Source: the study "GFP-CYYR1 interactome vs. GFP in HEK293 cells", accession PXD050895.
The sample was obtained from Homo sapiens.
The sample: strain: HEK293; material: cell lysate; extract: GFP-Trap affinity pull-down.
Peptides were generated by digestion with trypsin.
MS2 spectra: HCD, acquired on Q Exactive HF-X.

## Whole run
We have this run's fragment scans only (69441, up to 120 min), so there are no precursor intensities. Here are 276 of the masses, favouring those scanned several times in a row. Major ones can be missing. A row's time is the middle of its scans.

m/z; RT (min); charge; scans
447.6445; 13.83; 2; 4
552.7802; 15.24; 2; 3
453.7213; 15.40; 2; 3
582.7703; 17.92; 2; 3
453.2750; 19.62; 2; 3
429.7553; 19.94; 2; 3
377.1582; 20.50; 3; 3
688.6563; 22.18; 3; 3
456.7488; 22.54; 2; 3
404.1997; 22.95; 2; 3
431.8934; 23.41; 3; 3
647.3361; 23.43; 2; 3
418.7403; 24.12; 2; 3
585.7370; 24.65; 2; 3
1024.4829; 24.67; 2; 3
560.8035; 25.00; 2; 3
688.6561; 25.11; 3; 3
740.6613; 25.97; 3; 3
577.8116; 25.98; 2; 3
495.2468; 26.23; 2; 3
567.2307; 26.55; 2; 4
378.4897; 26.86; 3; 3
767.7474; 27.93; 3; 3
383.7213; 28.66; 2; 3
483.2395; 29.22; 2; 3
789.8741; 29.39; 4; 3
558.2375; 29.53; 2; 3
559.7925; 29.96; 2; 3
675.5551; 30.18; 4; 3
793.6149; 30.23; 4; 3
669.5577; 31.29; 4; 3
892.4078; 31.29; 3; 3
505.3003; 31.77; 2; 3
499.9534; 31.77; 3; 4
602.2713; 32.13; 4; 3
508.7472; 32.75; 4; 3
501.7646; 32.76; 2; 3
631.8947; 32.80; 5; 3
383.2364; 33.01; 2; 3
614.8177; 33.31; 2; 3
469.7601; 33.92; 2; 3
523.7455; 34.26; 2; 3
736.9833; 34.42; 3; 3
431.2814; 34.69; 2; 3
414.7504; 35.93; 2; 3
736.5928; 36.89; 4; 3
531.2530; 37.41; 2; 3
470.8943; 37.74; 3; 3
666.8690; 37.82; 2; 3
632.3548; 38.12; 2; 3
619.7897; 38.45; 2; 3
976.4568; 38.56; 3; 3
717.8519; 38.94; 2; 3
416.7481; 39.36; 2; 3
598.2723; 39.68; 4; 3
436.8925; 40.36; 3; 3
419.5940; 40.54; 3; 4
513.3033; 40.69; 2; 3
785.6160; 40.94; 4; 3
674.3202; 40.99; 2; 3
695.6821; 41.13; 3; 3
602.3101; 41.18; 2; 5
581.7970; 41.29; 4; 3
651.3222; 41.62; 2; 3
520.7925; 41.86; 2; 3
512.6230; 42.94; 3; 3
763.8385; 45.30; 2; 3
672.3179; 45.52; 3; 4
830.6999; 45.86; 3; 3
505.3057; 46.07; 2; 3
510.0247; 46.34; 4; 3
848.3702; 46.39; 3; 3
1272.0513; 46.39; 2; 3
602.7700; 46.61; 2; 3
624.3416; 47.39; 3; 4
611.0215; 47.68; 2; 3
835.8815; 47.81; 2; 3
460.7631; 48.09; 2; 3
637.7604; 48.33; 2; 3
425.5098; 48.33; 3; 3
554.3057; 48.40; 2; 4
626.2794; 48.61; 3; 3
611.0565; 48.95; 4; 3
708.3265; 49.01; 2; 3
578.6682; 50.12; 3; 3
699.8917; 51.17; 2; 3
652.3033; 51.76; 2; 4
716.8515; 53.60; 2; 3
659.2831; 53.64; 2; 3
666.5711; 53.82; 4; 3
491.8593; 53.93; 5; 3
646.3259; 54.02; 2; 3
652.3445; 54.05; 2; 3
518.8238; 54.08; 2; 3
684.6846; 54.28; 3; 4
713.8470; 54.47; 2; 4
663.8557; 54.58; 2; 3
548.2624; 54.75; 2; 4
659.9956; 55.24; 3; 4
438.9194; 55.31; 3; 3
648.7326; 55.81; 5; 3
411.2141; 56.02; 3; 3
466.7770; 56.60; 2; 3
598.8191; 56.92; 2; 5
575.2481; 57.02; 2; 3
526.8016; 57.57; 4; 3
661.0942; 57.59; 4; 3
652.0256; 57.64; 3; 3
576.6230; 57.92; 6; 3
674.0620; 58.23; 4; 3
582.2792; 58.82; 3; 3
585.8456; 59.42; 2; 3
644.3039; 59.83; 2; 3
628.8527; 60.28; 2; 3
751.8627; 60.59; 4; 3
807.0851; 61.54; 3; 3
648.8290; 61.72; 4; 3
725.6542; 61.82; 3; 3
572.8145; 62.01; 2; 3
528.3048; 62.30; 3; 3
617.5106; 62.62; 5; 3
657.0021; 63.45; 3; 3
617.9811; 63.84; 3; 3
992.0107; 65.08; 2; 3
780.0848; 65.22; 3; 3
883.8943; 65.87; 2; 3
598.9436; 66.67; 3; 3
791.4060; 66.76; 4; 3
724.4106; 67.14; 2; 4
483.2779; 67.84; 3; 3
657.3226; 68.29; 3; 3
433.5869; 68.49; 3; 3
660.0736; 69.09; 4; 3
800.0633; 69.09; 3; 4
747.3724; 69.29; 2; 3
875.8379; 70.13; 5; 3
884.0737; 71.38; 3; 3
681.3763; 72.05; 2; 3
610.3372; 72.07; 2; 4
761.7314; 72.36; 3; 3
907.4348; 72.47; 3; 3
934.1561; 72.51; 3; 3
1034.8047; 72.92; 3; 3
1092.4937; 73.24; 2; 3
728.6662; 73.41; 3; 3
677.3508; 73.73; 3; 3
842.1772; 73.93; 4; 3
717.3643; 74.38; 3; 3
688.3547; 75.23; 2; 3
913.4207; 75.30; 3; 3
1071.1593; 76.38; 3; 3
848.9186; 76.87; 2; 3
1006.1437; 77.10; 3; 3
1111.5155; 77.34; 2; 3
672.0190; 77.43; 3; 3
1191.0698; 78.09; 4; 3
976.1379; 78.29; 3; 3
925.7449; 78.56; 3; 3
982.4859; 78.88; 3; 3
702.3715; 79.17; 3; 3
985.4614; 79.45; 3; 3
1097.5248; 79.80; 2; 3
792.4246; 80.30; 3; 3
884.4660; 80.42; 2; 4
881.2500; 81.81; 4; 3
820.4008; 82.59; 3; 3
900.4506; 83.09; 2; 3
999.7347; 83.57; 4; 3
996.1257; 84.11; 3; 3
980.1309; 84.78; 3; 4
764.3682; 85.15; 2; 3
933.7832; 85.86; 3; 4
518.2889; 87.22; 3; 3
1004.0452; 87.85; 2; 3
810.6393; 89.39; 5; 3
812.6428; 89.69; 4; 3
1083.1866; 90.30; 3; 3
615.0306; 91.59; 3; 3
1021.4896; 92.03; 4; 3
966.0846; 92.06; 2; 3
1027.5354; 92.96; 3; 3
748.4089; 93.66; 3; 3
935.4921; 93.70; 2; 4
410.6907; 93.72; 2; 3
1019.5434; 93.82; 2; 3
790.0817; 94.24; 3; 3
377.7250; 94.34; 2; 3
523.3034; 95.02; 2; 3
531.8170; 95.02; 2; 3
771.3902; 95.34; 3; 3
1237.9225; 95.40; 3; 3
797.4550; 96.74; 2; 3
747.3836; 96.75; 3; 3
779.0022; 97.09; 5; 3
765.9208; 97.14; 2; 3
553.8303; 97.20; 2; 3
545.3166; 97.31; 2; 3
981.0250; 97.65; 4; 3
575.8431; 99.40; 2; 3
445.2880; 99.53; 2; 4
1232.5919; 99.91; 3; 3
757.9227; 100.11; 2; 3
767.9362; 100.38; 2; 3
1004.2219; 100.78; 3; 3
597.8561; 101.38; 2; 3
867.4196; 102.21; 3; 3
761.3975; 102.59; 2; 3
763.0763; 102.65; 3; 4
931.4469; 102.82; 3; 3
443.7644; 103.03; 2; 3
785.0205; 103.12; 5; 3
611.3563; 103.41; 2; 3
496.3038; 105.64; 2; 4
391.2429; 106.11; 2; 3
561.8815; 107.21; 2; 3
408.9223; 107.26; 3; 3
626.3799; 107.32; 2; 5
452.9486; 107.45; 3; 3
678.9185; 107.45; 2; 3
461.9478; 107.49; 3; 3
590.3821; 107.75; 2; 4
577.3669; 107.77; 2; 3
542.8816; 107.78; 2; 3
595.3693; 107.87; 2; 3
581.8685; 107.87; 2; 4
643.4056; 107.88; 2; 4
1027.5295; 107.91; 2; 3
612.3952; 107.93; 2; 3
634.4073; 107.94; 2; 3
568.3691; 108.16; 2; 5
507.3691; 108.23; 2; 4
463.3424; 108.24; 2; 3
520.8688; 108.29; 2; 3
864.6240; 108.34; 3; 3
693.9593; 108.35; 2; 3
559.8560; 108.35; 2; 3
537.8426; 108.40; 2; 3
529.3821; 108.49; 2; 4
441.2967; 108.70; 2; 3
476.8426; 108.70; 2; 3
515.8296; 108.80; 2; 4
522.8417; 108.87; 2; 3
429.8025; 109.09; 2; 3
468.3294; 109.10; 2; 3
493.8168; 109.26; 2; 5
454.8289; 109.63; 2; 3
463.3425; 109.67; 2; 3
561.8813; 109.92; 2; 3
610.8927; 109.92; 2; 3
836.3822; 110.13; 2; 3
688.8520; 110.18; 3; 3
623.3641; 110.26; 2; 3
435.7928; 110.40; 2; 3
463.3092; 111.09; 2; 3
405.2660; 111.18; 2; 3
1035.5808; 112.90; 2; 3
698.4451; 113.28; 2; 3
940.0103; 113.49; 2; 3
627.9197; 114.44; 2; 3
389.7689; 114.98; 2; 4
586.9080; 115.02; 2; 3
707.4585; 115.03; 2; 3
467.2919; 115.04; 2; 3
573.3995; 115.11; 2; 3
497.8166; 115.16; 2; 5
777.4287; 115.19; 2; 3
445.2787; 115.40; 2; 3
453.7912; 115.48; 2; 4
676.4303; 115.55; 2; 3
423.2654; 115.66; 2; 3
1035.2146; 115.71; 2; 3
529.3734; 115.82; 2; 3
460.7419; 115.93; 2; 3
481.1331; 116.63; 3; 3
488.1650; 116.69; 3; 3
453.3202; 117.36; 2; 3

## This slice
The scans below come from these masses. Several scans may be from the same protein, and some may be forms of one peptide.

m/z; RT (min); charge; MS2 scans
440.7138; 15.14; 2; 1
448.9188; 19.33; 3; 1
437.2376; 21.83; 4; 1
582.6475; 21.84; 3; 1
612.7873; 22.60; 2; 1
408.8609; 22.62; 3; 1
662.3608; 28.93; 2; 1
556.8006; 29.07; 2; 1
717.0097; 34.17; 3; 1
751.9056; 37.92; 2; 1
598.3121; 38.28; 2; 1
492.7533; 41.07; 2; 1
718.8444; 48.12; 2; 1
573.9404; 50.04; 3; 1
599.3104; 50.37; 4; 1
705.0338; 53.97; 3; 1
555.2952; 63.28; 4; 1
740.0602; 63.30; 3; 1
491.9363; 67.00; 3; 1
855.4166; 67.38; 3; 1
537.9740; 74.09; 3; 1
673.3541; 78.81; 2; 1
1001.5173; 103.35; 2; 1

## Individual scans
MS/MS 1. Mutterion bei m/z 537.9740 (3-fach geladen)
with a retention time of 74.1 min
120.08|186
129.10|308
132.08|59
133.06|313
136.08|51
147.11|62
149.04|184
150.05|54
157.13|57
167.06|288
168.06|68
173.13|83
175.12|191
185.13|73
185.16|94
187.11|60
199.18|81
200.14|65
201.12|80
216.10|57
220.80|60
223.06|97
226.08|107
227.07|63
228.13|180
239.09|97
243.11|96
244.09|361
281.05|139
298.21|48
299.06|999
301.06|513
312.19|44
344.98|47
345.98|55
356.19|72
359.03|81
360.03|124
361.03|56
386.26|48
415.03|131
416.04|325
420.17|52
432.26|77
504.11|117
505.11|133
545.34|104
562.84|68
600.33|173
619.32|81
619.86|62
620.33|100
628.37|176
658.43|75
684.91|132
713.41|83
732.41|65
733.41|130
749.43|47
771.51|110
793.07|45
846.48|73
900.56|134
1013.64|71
Peak identities: [(175.12, "y1"), (432.26, "y3"), (545.34, "y4"), (658.43, "y5"), (771.51, "y6"), (386.26, "y6^2"), (900.56, "y7"), (1013.64, "y8"), (628.37, "y10^2"), (684.91, "y11^2"), (244.09, "b2"), (562.84, "y9-NH3^2"), (619.86, "y10-NH3^2"), (226.08, "b2-H2O"), (227.07, "b2-NH3"), (216.10, "a2"), (356.19, "QIN internal")]
Proposed sequence: DQINQLELLLKER (near certain)
From: Golgin subfamily A member 4 (GOLGA4, Q13439)

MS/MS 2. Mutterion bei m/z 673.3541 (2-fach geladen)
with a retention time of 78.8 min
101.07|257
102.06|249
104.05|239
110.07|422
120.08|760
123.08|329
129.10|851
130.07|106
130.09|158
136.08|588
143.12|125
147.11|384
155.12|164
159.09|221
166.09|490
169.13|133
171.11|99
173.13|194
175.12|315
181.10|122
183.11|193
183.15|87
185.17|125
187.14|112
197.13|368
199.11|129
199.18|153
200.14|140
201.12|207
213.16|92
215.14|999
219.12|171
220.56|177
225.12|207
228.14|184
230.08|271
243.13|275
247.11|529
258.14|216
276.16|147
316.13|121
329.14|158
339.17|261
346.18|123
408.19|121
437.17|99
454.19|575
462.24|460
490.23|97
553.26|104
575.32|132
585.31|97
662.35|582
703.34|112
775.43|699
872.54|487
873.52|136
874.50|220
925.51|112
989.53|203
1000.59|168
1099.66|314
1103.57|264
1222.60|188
Peak identities: [(147.11, "y1"), (276.16, "y2"), (462.24, "y3"), (575.32, "y4"), (662.35, "y5"), (775.43, "y6"), (874.50, "y7"), (989.53, "y8"), (1103.57, "y9"), (243.13, "b2"), (129.10, "y1-H2O"), (130.09, "y1-NH3"), (258.14, "y2-H2O"), (225.12, "b2-H2O"), (339.17, "b3-H2O"), (454.19, "b4-H2O"), (553.26, "b5-H2O"), (102.06, "a1"), (215.14, "a2"), (329.14, "NDV internal"), (159.09, "W immonium")]
Proposed sequence: ELNDVISIWEK (near certain)
From: Golgin subfamily A member 4 (GOLGA4, Q13439)

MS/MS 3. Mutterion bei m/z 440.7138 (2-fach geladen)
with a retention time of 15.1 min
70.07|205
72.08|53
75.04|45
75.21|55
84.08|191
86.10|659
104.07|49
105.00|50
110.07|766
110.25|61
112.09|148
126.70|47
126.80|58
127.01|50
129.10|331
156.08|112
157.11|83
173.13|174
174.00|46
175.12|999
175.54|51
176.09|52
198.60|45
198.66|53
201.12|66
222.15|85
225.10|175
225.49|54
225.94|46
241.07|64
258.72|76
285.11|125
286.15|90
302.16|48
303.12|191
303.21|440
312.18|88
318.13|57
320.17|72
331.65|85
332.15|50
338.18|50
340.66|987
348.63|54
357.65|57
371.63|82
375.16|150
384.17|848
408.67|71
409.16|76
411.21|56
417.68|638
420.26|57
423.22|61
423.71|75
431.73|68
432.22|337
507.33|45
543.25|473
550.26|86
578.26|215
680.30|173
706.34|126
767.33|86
Peak identities: [(175.12, "y1"), (312.18, "y2"), (543.25, "y4"), (680.30, "y5"), (340.66, "y5^2"), (767.33, "y6"), (384.17, "y6^2"), (201.12, "b2"), (338.18, "b3"), (157.11, "y1-H2O"), (332.15, "y5-NH3^2"), (375.16, "y6-H2O^2"), (320.17, "b3-H2O"), (173.13, "a2"), (225.10, "SH internal"), (241.07, "HC internal"), (86.10, "L/I immonium"), (110.07, "H immonium"), (112.09, "R-NH3 immonium")]
Proposed sequence: ISHCQHR (very likely)
From: Golgin subfamily A member 4 (GOLGA4, Q13439)

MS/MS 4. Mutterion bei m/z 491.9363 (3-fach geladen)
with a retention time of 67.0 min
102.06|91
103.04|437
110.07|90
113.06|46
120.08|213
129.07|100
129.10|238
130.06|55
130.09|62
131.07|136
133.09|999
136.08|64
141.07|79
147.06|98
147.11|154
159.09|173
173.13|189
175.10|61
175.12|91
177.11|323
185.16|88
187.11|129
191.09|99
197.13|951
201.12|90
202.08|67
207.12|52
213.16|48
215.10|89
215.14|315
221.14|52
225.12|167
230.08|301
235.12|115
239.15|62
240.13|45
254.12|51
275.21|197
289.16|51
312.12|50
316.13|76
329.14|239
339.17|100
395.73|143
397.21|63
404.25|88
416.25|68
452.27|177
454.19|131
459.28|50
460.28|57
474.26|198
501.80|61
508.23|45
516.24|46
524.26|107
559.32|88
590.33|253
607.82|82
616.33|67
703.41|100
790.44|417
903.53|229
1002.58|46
Compared with scan 2, the neutral mass is about 128.09 Da heavier. The peaks in common include scan 2's y1. Shifted by that mass: scan 2's y2 to 404.25 (y3 here), y3 to 590.33 (y4 here), y4 to 703.41 (y5 here), y5 to 790.44 (y6 here), y6 to 903.53 (y7 here).
Peak identities: [(147.11, "y1"), (275.21, "y2"), (404.25, "y3"), (590.33, "y4"), (703.41, "y5"), (790.44, "y6"), (395.73, "y6^2"), (903.53, "y7"), (452.27, "y7^2"), (501.80, "y8^2"), (559.32, "y9^2"), (616.33, "y10^2"), (129.10, "y1-H2O"), (130.09, "y1-NH3"), (607.82, "y10-NH3^2"), (225.12, "b2-H2O"), (339.17, "b3-H2O"), (454.19, "b4-H2O"), (102.06, "a1"), (215.14, "a2"), (329.14, "NDV internal"), (159.09, "W immonium")]
Proposed sequence: ELNDVISIWEKK (near certain)
From: Golgin subfamily A member 4 (GOLGA4, Q13439)

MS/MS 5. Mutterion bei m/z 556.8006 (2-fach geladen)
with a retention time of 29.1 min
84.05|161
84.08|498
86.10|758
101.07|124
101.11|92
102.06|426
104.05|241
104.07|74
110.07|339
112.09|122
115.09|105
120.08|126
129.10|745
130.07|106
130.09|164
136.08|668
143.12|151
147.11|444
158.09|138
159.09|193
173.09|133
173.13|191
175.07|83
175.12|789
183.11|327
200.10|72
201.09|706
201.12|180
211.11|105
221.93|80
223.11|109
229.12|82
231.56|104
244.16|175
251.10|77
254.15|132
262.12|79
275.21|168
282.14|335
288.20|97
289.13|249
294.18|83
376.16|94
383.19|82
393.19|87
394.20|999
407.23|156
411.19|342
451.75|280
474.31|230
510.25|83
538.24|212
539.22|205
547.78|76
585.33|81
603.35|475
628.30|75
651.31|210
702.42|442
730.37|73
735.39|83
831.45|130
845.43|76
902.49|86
Peak identities: [(147.11, "y1"), (275.21, "y2"), (474.31, "y4"), (603.35, "y5"), (702.42, "y6"), (831.45, "y7"), (902.49, "y8"), (451.75, "y8^2"), (211.11, "b2"), (282.14, "b3"), (411.19, "b4"), (510.25, "b5"), (129.10, "y1-H2O"), (130.09, "y1-NH3"), (585.33, "y5-H2O"), (407.23, "y7-H2O^2"), (84.05, "a1"), (183.11, "a2"), (254.15, "a3"), (383.19, "a4"), (84.08, "K-NH3 immonium"), (101.07, "Q immonium"), (101.11, "K immonium"), (102.06, "E immonium")]
Proposed sequence: [Gln->pyro-Glu]-QVAEVEAQKK (near certain)
From: Golgin subfamily A member 4 (GOLGA4, Q13439)

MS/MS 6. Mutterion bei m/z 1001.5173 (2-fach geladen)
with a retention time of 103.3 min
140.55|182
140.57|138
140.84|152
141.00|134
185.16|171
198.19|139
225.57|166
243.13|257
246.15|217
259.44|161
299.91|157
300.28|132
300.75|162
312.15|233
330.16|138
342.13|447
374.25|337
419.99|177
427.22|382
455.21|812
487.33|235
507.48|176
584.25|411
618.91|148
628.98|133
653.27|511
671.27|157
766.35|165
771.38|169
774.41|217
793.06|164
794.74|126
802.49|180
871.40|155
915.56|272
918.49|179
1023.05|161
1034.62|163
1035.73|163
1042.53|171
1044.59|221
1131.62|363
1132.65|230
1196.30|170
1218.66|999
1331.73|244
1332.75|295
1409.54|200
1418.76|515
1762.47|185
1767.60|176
Peak identities: [(246.15, "y2"), (374.25, "y3"), (487.33, "y4"), (802.49, "y7"), (915.56, "y8"), (1044.59, "y9"), (1131.62, "y10"), (1218.66, "y11"), (1331.73, "y12"), (1418.76, "y13"), (774.41, "y14^2"), (342.13, "b3"), (455.21, "b4"), (584.25, "b5"), (671.27, "b6"), (871.40, "b8"), (653.27, "b6-H2O"), (766.35, "b7-H2O"), (427.22, "a4"), (243.13, "EL internal"), (312.15, "LES-H2O internal"), (330.16, "LES internal")]
Proposed sequence: [Gln->pyro-Glu]-QTELESLSSELSEVLKAR (near certain)
From: Golgin subfamily A member 4 (GOLGA4, Q13439)

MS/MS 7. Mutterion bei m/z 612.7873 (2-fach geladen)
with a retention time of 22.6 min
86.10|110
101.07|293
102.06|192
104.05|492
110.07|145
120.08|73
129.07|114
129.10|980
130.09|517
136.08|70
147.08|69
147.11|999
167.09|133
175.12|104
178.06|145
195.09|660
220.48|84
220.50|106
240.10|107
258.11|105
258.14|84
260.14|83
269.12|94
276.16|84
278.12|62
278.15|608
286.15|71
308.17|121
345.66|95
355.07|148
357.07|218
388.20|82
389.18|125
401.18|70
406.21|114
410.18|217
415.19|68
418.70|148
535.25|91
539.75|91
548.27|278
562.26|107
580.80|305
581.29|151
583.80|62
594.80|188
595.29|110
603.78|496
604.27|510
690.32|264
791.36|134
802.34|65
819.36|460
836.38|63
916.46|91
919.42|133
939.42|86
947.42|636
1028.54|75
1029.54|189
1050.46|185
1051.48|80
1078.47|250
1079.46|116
Peak identities: [(147.11, "y1"), (278.15, "y2"), (406.21, "y3"), (535.25, "y4"), (939.42, "y7"), (548.27, "y8^2"), (286.15, "b2"), (415.19, "b3"), (562.26, "b4"), (690.32, "b5"), (345.66, "b5^2"), (819.36, "b6"), (410.18, "b6^2"), (947.42, "b7"), (1078.47, "b8"), (129.10, "y1-H2O"), (130.09, "y1-NH3"), (260.14, "y2-H2O"), (388.20, "y3-H2O"), (389.18, "y3-NH3"), (539.75, "y8-NH3^2"), (269.12, "b2-NH3"), (802.34, "b6-NH3"), (401.18, "b6-H2O^2"), (102.06, "a1"), (791.36, "a6"), (919.42, "a7"), (603.78, "precursor-H2O^2"), (604.27, "precursor-NH3^2"), (240.10, "QE-H2O internal"), (258.11, "QE internal"), (101.07, "Q immonium"), (104.05, "M immonium"), (120.08, "F immonium")]
Proposed sequence: EREFQEQMK (near certain)
From: Golgin subfamily A member 4 (GOLGA4, Q13439)

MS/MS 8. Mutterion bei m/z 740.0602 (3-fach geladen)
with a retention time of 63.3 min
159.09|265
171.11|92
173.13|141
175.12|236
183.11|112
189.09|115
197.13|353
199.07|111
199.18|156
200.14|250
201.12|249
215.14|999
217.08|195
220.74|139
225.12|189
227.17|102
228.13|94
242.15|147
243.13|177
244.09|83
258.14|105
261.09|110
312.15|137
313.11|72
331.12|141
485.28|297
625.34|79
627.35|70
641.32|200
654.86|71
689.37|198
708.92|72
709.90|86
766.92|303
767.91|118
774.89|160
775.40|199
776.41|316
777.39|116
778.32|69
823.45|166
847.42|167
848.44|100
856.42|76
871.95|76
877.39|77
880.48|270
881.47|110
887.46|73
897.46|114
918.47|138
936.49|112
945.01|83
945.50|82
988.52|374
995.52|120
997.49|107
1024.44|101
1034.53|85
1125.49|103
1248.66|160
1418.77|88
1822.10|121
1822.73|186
Peak identities: [(775.40, "y6"), (1248.66, "y10"), (1418.77, "y12"), (709.90, "y12^2"), (766.92, "y13^2"), (823.45, "y14^2"), (880.48, "y15^2"), (945.01, "y16^2"), (988.52, "y17^2"), (243.13, "b2"), (258.14, "y2-H2O"), (871.95, "y15-NH3^2"), (936.49, "y16-NH3^2"), (225.12, "b2-H2O"), (312.15, "b3-H2O"), (215.14, "a2"), (313.11, "SEN-H2O internal"), (331.12, "SEN internal")]
Proposed sequence: ELSENINAVTLMKEELKEK (very likely)
From: Golgin subfamily A member 4 (GOLGA4, Q13439)

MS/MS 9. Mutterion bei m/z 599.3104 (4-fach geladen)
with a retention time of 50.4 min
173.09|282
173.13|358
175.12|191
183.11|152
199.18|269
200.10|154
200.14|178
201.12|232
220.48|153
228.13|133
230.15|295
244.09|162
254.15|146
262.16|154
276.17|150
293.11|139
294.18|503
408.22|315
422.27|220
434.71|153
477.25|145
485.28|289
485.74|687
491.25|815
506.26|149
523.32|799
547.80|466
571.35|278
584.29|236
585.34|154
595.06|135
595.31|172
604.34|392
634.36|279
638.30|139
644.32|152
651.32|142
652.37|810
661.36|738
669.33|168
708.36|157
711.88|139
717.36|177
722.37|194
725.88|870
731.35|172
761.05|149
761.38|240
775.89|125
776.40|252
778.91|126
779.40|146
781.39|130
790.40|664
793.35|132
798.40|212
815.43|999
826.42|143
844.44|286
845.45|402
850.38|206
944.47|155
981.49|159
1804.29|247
Peak identities: [(294.18, "y2"), (422.27, "y3"), (523.32, "y4"), (262.16, "y4^2"), (652.37, "y5"), (815.43, "y6"), (408.22, "y6^2"), (944.47, "y7"), (775.89, "y12^2"), (708.36, "y17^3"), (761.05, "y19^3"), (201.12, "b2"), (644.32, "b6"), (731.35, "b7"), (844.44, "b8"), (981.49, "b9"), (491.25, "b9^2"), (547.80, "b10^2"), (604.34, "b11^2"), (661.36, "b12^2"), (725.88, "b13^2"), (790.40, "b14^2"), (276.17, "y2-H2O"), (634.36, "y5-H2O"), (798.40, "y6-NH3"), (183.11, "b2-H2O"), (254.15, "b3-H2O"), (717.36, "b13-NH3^2"), (173.13, "a2"), (200.14, "AK internal"), (228.13, "LN internal"), (230.15, "TK internal"), (244.09, "NE internal"), (293.11, "EY internal"), (506.26, "ETKF internal"), (761.38, "y19^3+i")]
Proposed sequence: LSAKEDSIHILNEEYETKFK (near certain)
From: Golgin subfamily A member 4 (GOLGA4, Q13439)

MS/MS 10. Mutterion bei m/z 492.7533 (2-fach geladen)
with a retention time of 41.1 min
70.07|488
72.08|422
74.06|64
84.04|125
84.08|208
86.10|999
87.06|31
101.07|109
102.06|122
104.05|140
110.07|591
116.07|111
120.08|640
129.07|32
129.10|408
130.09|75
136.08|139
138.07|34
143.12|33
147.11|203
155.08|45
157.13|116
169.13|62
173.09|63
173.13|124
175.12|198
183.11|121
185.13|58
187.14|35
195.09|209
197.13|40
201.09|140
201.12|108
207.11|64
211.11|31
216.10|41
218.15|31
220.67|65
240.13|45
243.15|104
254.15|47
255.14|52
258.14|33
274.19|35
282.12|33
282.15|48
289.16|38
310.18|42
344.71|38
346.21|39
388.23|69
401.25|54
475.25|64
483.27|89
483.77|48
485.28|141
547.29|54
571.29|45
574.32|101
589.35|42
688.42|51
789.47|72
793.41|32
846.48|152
Compared with scan 5, the neutral mass is about 128.09 Da lighter. Shared peaks include that scan's b2, b3 and y1. Shifted by that mass: scan 5's y4 to 346.21 (y3 here), y5 to 475.25 (y4 here), y6 to 574.32 (y5 here).
Peak identities: [(147.11, "y1"), (346.21, "y3"), (475.25, "y4"), (574.32, "y5"), (211.11, "b2"), (282.15, "b3"), (129.10, "y1-H2O"), (130.09, "y1-NH3"), (258.14, "y2-NH3"), (84.04, "a1"), (183.11, "a2"), (254.15, "a3"), (72.08, "V immonium"), (84.08, "K-NH3 immonium"), (101.07, "Q immonium"), (102.06, "E immonium")]
Proposed sequence: [Gln->pyro-Glu]-QVAEVEAQK (near certain)
From: Golgin subfamily A member 4 (GOLGA4, Q13439)

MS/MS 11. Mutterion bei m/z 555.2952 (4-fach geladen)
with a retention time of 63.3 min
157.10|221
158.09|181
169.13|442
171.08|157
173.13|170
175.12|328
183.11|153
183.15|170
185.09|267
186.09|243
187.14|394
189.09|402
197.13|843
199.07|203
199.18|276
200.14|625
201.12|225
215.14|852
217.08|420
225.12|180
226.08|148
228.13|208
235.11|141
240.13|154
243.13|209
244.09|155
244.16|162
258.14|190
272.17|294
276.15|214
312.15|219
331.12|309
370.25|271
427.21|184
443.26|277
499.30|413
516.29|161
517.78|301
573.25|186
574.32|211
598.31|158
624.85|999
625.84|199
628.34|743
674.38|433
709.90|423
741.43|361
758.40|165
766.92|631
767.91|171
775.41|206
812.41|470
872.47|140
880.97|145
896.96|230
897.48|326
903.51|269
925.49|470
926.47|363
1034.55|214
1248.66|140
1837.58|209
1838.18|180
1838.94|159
The same neutral mass as scan 8, at another charge and at about the same time. Recurring here: that scan's b2, y6, y10, y12^2 and y13^2.
Peak identities: [(276.15, "y2"), (775.41, "y6"), (903.51, "y7"), (1034.55, "y8"), (517.78, "y8^2"), (574.32, "y9^2"), (1248.66, "y10"), (624.85, "y10^2"), (674.38, "y11^2"), (709.90, "y12^2"), (766.92, "y13^2"), (243.13, "b2"), (573.25, "b5"), (258.14, "y2-H2O"), (758.40, "y6-NH3"), (443.26, "y7-H2O^2"), (225.12, "b2-H2O"), (312.15, "b3-H2O"), (215.14, "a2"), (331.12, "SEN internal")]
Proposed sequence: ELSENINAVTLMKEELKEK (near certain)
From: Golgin subfamily A member 4 (GOLGA4, Q13439)

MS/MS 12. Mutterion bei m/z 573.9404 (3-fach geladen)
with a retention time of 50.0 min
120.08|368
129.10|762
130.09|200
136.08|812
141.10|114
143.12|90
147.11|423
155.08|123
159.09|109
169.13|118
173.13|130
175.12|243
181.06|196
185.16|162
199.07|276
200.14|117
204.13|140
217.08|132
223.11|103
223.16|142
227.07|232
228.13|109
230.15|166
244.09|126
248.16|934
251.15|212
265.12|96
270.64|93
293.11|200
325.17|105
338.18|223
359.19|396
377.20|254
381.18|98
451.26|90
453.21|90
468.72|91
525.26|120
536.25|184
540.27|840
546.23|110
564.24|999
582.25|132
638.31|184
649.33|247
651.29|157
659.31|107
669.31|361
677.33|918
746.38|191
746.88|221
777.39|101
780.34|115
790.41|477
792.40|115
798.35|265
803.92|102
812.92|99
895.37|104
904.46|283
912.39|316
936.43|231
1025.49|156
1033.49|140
Peak identities: [(147.11, "y1"), (248.16, "y2"), (377.20, "y3"), (540.27, "y4"), (270.64, "y4^2"), (669.31, "y5"), (798.35, "y6"), (912.39, "y7"), (1025.49, "y8"), (638.31, "y10^2"), (582.25, "b5"), (129.10, "y1-H2O"), (130.09, "y1-NH3"), (230.15, "y2-H2O"), (359.19, "y3-H2O"), (651.29, "y5-H2O"), (780.34, "y6-H2O"), (895.37, "y7-NH3"), (227.07, "b2-H2O"), (564.24, "b5-H2O"), (677.33, "b6-H2O"), (790.41, "b7-H2O"), (904.46, "b8-H2O"), (1033.49, "b9-H2O"), (217.08, "a2"), (200.14, "LN-CO internal"), (223.16, "IH-CO internal"), (228.13, "LN internal"), (244.09, "NE internal"), (251.15, "IH internal"), (265.12, "EY-CO internal"), (293.11, "EY internal"), (338.18, "SIH internal"), (451.26, "SIHI internal"), (453.21, "DSIH internal"), (136.08, "Y immonium")]
Proposed sequence: EDSIHILNEEYETK (near certain)
From: Golgin subfamily A member 4 (GOLGA4, Q13439)

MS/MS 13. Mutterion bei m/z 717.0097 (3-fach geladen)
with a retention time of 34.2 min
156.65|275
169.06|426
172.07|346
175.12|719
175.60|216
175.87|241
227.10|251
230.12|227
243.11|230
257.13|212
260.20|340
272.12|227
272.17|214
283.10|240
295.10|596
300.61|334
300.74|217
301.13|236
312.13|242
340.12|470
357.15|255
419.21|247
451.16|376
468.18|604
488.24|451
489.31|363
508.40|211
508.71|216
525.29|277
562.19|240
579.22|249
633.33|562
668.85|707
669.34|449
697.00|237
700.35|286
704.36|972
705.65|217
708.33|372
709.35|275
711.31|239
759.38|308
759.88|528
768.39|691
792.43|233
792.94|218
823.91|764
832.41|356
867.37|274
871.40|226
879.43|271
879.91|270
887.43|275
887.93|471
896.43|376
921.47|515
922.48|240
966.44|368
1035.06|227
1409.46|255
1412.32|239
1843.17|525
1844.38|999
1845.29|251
Peak identities: [(260.20, "y2"), (489.31, "y4"), (792.43, "y7"), (921.47, "y8"), (525.29, "y9^2"), (633.33, "y11^2"), (668.85, "y12^2"), (704.36, "y13^2"), (768.39, "y14^2"), (832.41, "y15^2"), (759.38, "y14-H2O^2"), (759.88, "y14-NH3^2"), (823.91, "y15-NH3^2"), (887.43, "y16-H2O^2"), (887.93, "y16-NH3^2"), (169.06, "b2-H2O"), (340.12, "b4-H2O"), (468.18, "b5-H2O"), (867.37, "b9-NH3"), (357.15, "GGNQ internal")]
Proposed sequence: EGGNQQQAASEKESCITQLK (near certain)
From: Golgin subfamily A member 4 (GOLGA4, Q13439)

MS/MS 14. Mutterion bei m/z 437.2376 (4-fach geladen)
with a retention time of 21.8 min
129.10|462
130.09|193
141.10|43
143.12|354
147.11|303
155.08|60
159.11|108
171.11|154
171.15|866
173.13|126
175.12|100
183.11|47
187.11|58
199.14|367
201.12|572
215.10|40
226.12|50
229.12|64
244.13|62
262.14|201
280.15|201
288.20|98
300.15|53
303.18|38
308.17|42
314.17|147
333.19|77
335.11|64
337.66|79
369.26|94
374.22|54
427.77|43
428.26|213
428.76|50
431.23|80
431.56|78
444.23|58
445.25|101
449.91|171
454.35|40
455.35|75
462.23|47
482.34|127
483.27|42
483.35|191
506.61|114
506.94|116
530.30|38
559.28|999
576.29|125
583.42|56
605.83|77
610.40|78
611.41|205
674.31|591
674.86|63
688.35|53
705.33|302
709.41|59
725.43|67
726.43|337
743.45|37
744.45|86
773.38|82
Peak identities: [(147.11, "y1"), (605.83, "y10^2"), (449.91, "y11^3"), (506.61, "y13^3"), (229.12, "b2"), (300.15, "b3"), (674.86, "b12^2"), (129.10, "y1-H2O"), (130.09, "y1-NH3"), (244.13, "y2-NH3"), (201.12, "a2"), (506.94, "y13^3+i")]
Proposed sequence: DLAVHLEAEKNKHNK (very likely)
From: Golgin subfamily A member 4 (GOLGA4, Q13439)
Probable second peptide in the scan: VVDPETGR, 2+, precursor 436.73. Ions: y1 175.12, b2 199.14, b3 314.17, y3 333.19, y4 462.23, y5 559.28, y6 674.31, y7 773.38

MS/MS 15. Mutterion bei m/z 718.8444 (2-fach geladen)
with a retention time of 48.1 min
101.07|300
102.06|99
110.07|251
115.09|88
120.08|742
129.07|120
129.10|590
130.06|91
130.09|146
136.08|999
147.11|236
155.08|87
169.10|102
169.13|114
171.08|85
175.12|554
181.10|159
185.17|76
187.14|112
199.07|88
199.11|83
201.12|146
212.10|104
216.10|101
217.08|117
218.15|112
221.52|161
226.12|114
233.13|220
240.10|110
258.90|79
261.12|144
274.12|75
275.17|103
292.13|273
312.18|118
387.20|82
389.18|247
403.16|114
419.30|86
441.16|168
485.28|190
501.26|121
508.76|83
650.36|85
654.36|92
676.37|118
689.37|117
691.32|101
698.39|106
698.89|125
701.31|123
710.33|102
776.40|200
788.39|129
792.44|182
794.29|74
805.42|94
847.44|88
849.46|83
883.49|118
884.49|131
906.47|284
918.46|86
Peak identities: [(175.12, "y1"), (676.37, "y5"), (805.42, "y6"), (906.47, "y7"), (240.10, "b2"), (403.16, "b3"), (788.39, "y6-NH3"), (508.76, "y8-H2O^2"), (212.10, "a2"), (710.33, "precursor-NH3^2"), (389.18, "MEK internal"), (101.07, "Q immonium"), (102.06, "E immonium"), (136.08, "Y immonium")]
Proposed sequence: [Gln->pyro-Glu]-QQYQTEMEKLR (near certain)
From: Golgin subfamily A member 4 (GOLGA4, Q13439)

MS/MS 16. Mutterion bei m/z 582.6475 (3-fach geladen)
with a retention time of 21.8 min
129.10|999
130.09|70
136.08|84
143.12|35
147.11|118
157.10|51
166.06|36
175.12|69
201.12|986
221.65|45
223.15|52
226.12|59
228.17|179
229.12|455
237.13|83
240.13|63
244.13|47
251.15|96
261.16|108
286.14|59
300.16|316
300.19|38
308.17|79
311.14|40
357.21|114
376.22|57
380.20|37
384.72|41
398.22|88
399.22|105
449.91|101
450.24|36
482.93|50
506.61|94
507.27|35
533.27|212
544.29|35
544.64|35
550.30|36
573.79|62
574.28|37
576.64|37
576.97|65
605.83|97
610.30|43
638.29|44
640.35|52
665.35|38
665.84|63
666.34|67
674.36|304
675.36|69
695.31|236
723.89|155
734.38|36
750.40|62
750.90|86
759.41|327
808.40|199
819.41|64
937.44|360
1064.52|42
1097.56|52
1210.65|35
The same neutral mass as scan 14, at another charge and at about the same time. Shared peaks include that scan's b2, b3, y1, y10^2 and y13^3.
Peak identities: [(147.11, "y1"), (261.16, "y2"), (398.22, "y3"), (640.35, "y5"), (384.72, "y6^2"), (1097.56, "y9"), (1210.65, "y10"), (605.83, "y10^2"), (674.36, "y11^2"), (723.89, "y12^2"), (482.93, "y12^3"), (759.41, "y13^2"), (506.61, "y13^3"), (229.12, "b2"), (300.16, "b3"), (399.22, "b4"), (129.10, "y1-H2O"), (130.09, "y1-NH3"), (244.13, "y2-NH3"), (376.22, "y6-NH3^2"), (665.35, "y11-H2O^2"), (665.84, "y11-NH3^2"), (750.90, "y13-NH3^2"), (666.34, "b12-NH3^2"), (734.38, "b13-H2O^2"), (201.12, "a2"), (576.64, "precursor-H2O^3"), (576.97, "precursor-NH3^3"), (223.15, "HL-CO internal"), (237.13, "VH internal"), (251.15, "HL internal"), (308.17, "AVH internal")]
Proposed sequence: DLAVHLEAEKNKHNK (near certain)
From: Golgin subfamily A member 4 (GOLGA4, Q13439)

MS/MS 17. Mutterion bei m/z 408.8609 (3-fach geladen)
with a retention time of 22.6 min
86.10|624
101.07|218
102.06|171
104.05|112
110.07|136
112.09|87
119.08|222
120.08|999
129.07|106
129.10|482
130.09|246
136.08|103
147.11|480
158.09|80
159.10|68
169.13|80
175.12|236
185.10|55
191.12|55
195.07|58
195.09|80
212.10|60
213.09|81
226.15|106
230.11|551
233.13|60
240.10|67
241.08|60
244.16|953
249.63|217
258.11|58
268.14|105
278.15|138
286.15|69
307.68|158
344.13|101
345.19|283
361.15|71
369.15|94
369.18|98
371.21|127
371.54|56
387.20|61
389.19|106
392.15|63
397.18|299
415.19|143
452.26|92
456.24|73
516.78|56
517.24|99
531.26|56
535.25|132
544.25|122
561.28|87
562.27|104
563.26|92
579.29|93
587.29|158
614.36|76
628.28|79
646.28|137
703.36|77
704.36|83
Same neutral mass as scan 7, at another charge and at about the same time. The peaks in common include that scan's b2, b3, b4, y1, y2 and y4.
Peak identities: [(147.11, "y1"), (278.15, "y2"), (535.25, "y4"), (286.15, "b2"), (415.19, "b3"), (562.27, "b4"), (129.10, "y1-H2O"), (130.09, "y1-NH3"), (389.19, "y3-NH3"), (646.28, "y5-NH3"), (268.14, "b2-H2O"), (397.18, "b3-H2O"), (544.25, "b4-H2O"), (102.06, "a1"), (387.20, "a3"), (561.28, "REFQ internal"), (101.07, "Q immonium"), (104.05, "M immonium"), (112.09, "R-NH3 immonium"), (120.08, "F immonium")]
Proposed sequence: EREFQEQMK (near certain)
From: Golgin subfamily A member 4 (GOLGA4, Q13439)

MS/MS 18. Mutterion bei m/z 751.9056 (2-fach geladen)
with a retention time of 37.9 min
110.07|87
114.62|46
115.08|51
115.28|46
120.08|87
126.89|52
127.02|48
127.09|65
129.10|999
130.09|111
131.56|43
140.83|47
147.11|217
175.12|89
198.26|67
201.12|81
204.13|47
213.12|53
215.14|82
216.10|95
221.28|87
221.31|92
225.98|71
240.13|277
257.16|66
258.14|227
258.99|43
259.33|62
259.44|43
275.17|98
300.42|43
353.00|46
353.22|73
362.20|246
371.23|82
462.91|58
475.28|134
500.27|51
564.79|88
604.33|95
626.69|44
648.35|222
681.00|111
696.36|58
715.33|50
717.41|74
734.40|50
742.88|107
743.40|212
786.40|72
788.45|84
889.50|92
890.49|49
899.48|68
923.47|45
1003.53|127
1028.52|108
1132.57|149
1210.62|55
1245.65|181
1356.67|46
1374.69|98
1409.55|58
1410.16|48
Peak identities: [(147.11, "y1"), (275.17, "y2"), (362.20, "y3"), (475.28, "y4"), (604.33, "y5"), (717.41, "y6"), (788.45, "y7"), (889.50, "y8"), (1003.53, "y9"), (1132.57, "y10"), (1245.65, "y11"), (1374.69, "y12"), (258.14, "b2"), (371.23, "b3"), (500.27, "b4"), (786.40, "b7"), (899.48, "b8"), (1028.52, "b9"), (1356.67, "b12"), (129.10, "y1-H2O"), (130.09, "y1-NH3"), (257.16, "y2-H2O"), (240.13, "b2-H2O"), (353.22, "b3-H2O"), (1210.62, "b11-H2O"), (742.88, "precursor-H2O^2"), (743.40, "precursor-NH3^2"), (201.12, "LS internal"), (216.10, "NT internal")]
Proposed sequence: KELENTALELSQK (near certain)
From: Golgin subfamily A member 4 (GOLGA4, Q13439)

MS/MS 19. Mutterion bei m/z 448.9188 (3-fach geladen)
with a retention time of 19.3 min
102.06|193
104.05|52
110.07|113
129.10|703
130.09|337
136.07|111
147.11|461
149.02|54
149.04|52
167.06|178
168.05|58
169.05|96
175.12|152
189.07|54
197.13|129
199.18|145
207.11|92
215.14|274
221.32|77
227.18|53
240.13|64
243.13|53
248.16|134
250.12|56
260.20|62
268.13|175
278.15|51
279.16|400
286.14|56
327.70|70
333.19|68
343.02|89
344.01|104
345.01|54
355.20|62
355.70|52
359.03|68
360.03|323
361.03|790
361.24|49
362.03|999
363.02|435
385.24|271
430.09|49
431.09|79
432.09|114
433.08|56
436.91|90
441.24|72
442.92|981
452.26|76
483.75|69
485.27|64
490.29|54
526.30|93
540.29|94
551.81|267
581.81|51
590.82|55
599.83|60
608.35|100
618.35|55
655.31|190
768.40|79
Peak identities: [(147.11, "y1"), (248.16, "y2"), (361.24, "y3"), (490.29, "y4"), (618.35, "y5"), (551.81, "y9^2"), (608.35, "y10^2"), (243.13, "b2"), (599.83, "b10^2"), (129.10, "y1-H2O"), (130.09, "y1-NH3"), (452.26, "b4-H2O"), (355.20, "b6-H2O^2"), (355.70, "b6-NH3^2"), (483.75, "b8-H2O^2"), (540.29, "b9-H2O^2"), (590.82, "b10-H2O^2"), (102.06, "a1"), (215.14, "a2"), (442.92, "precursor-H2O^3")]
Proposed sequence: ELARKEQELTK (near certain)
From: Golgin subfamily A member 4 (GOLGA4, Q13439)

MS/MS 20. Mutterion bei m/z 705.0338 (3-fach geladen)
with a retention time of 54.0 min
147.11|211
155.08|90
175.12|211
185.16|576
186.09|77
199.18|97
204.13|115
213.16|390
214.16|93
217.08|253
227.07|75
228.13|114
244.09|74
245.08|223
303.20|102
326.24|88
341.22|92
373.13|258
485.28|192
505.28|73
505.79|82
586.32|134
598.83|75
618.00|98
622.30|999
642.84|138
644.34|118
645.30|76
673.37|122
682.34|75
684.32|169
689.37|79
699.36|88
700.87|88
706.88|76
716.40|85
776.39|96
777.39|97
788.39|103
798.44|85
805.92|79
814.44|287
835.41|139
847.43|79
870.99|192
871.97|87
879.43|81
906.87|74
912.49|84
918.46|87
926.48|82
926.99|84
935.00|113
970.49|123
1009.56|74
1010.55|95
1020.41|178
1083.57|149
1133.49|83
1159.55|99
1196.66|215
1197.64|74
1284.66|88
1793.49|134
Peak identities: [(175.12, "y1"), (673.37, "y5"), (788.39, "y6"), (1159.55, "y9"), (644.34, "y10^2"), (700.87, "y11^2"), (814.44, "y13^2"), (870.99, "y14^2"), (935.00, "y15^2"), (245.08, "b2"), (373.13, "b3"), (1083.57, "b9"), (805.92, "y13-NH3^2"), (227.07, "b2-H2O"), (776.39, "b13-NH3^2"), (217.08, "a2"), (699.36, "precursor-NH3^3"), (341.22, "INL internal")]
Proposed sequence: DEQINLLKEELDQQNKR (near certain)
From: Golgin subfamily A member 4 (GOLGA4, Q13439)

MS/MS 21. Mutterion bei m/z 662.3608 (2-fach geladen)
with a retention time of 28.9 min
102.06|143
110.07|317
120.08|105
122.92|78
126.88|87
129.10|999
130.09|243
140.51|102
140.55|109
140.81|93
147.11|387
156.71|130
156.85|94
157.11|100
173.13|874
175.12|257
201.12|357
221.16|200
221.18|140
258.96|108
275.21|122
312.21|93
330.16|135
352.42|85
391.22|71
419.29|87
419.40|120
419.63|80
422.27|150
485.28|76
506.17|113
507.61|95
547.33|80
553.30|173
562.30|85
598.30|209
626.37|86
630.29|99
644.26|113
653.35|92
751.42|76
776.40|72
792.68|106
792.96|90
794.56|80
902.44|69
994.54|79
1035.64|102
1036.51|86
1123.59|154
Peak identities: [(147.11, "y1"), (275.21, "y2"), (422.27, "y3"), (751.42, "y6"), (994.54, "y8"), (1123.59, "y9"), (562.30, "y9^2"), (201.12, "b2"), (330.16, "b3"), (902.44, "b8"), (129.10, "y1-H2O"), (130.09, "y1-NH3"), (553.30, "y9-H2O^2"), (173.13, "a2"), (653.35, "precursor-H2O^2"), (102.06, "E immonium"), (120.08, "F immonium")]
Proposed sequence: SLEDKSLEFKK (near certain)
From: Golgin subfamily A member 4 (GOLGA4, Q13439)

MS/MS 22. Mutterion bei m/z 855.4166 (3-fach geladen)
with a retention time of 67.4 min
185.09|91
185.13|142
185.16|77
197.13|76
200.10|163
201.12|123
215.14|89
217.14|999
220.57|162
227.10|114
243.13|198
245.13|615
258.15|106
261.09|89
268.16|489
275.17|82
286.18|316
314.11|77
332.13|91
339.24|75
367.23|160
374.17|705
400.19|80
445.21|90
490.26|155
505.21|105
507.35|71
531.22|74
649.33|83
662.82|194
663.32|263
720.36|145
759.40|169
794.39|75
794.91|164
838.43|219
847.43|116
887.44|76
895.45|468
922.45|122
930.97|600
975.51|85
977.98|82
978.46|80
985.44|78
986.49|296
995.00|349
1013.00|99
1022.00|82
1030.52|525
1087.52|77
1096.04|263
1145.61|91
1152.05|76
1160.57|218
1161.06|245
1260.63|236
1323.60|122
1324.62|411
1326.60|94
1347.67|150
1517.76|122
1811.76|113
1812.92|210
Peak identities: [(275.17, "y2"), (490.26, "y4"), (975.51, "y8"), (1145.61, "y10"), (1260.63, "y11"), (1347.67, "y12"), (1517.76, "y14"), (759.40, "y14^2"), (794.91, "y15^2"), (838.43, "y16^2"), (895.45, "y17^2"), (930.97, "y18^2"), (995.00, "y19^2"), (1030.52, "y20^2"), (1096.04, "y21^2"), (1160.57, "y22^2"), (245.13, "b2"), (374.17, "b3"), (505.21, "b4"), (258.15, "y2-NH3"), (922.45, "y18-NH3^2"), (986.49, "y19-NH3^2"), (1022.00, "y20-NH3^2"), (1087.52, "y21-NH3^2"), (1152.05, "y22-NH3^2"), (217.14, "a2"), (200.10, "AQ internal"), (201.12, "IS internal"), (215.14, "LE-CO internal"), (243.13, "LE internal"), (261.09, "EM internal"), (314.11, "EMA-H2O internal"), (332.13, "EMA internal"), (445.21, "LEMA internal")]
Proposed sequence: MLEMAQANSAGISDAVSRLETNQK (near certain)
From: Golgin subfamily A member 4 (GOLGA4, Q13439)

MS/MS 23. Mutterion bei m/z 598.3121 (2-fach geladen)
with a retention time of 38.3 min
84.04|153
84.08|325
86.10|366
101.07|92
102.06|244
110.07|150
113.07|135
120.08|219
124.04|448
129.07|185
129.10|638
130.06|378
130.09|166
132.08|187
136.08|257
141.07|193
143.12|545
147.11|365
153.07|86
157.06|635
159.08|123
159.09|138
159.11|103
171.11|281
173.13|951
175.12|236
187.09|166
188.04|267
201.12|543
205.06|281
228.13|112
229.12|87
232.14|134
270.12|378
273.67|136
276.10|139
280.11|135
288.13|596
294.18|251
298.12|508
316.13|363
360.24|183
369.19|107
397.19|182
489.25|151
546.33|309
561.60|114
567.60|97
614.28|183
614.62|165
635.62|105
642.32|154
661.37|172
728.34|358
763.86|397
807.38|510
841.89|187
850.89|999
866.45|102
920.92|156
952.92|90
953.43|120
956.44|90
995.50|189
Compared with scan 21, the neutral mass is about 128.10 Da lighter. The peaks in common include scan 21's b2 and y1. Shifted by that mass: that scan's y3 to 294.18 (y2 here), y9 to 995.50 (y8 here).
Peak identities: [(147.11, "y1"), (294.18, "y2"), (995.50, "y8"), (201.12, "b2"), (129.10, "y1-H2O"), (130.09, "y1-NH3"), (489.25, "y8-H2O^2"), (173.13, "a2"), (84.04, "E-H2O immonium"), (84.08, "K-NH3 immonium"), (86.10, "L/I immonium"), (102.06, "E immonium"), (120.08, "F immonium")]
Proposed sequence: SLEDKSLEFK (very likely)
From: Golgin subfamily A member 4 (GOLGA4, Q13439)

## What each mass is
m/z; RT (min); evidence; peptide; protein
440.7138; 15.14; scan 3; ISHCQHR; GOLGA4
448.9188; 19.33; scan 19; ELARKEQELTK; GOLGA4
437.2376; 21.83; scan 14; DLAVHLEAEKNKHNK; GOLGA4
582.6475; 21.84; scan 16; DLAVHLEAEKNKHNK; GOLGA4
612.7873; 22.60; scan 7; EREFQEQMK; GOLGA4
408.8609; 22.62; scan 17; EREFQEQMK; GOLGA4
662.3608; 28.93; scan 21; SLEDKSLEFKK; GOLGA4
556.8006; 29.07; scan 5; [Gln->pyro-Glu]-QVAEVEAQKK; GOLGA4
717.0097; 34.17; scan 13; EGGNQQQAASEKESCITQLK; GOLGA4
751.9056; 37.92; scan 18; KELENTALELSQK; GOLGA4
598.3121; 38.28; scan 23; SLEDKSLEFK; GOLGA4
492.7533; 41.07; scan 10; [Gln->pyro-Glu]-QVAEVEAQK; GOLGA4
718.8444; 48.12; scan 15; [Gln->pyro-Glu]-QQYQTEMEKLR; GOLGA4
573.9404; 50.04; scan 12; EDSIHILNEEYETK; GOLGA4
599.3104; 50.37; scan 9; LSAKEDSIHILNEEYETKFK; GOLGA4
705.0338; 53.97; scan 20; DEQINLLKEELDQQNKR; GOLGA4
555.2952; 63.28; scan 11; ELSENINAVTLMKEELKEK; GOLGA4
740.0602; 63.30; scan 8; ELSENINAVTLMKEELKEK; GOLGA4
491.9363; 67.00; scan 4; ELNDVISIWEKK; GOLGA4
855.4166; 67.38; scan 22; MLEMAQANSAGISDAVSRLETNQK; GOLGA4
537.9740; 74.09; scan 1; DQINQLELLLKER; GOLGA4
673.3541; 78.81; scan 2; ELNDVISIWEK; GOLGA4
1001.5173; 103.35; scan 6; [Gln->pyro-Glu]-QTELESLSSELSEVLKAR; GOLGA4

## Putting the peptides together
- Scans 1, 2, 3, 4, 5, 6, 7, 8, 9, 10, 11, 12, 13, 14, 15, 16, 17, 18, 19, 20, 21, 22 and 23: 20 peptides of Golgin subfamily A member 4 (GOLGA4, Q13439). These scans cover residues 488-498, 504-512, 589-603, 636-646, 683-700, 756-768, 841-850, 931-950, 983-995, 1003-1026, 1039-1050, 1198-1208, 1250-1256, 1326-1345, 1347-1365 and 1478-1494 of its 2230 residues.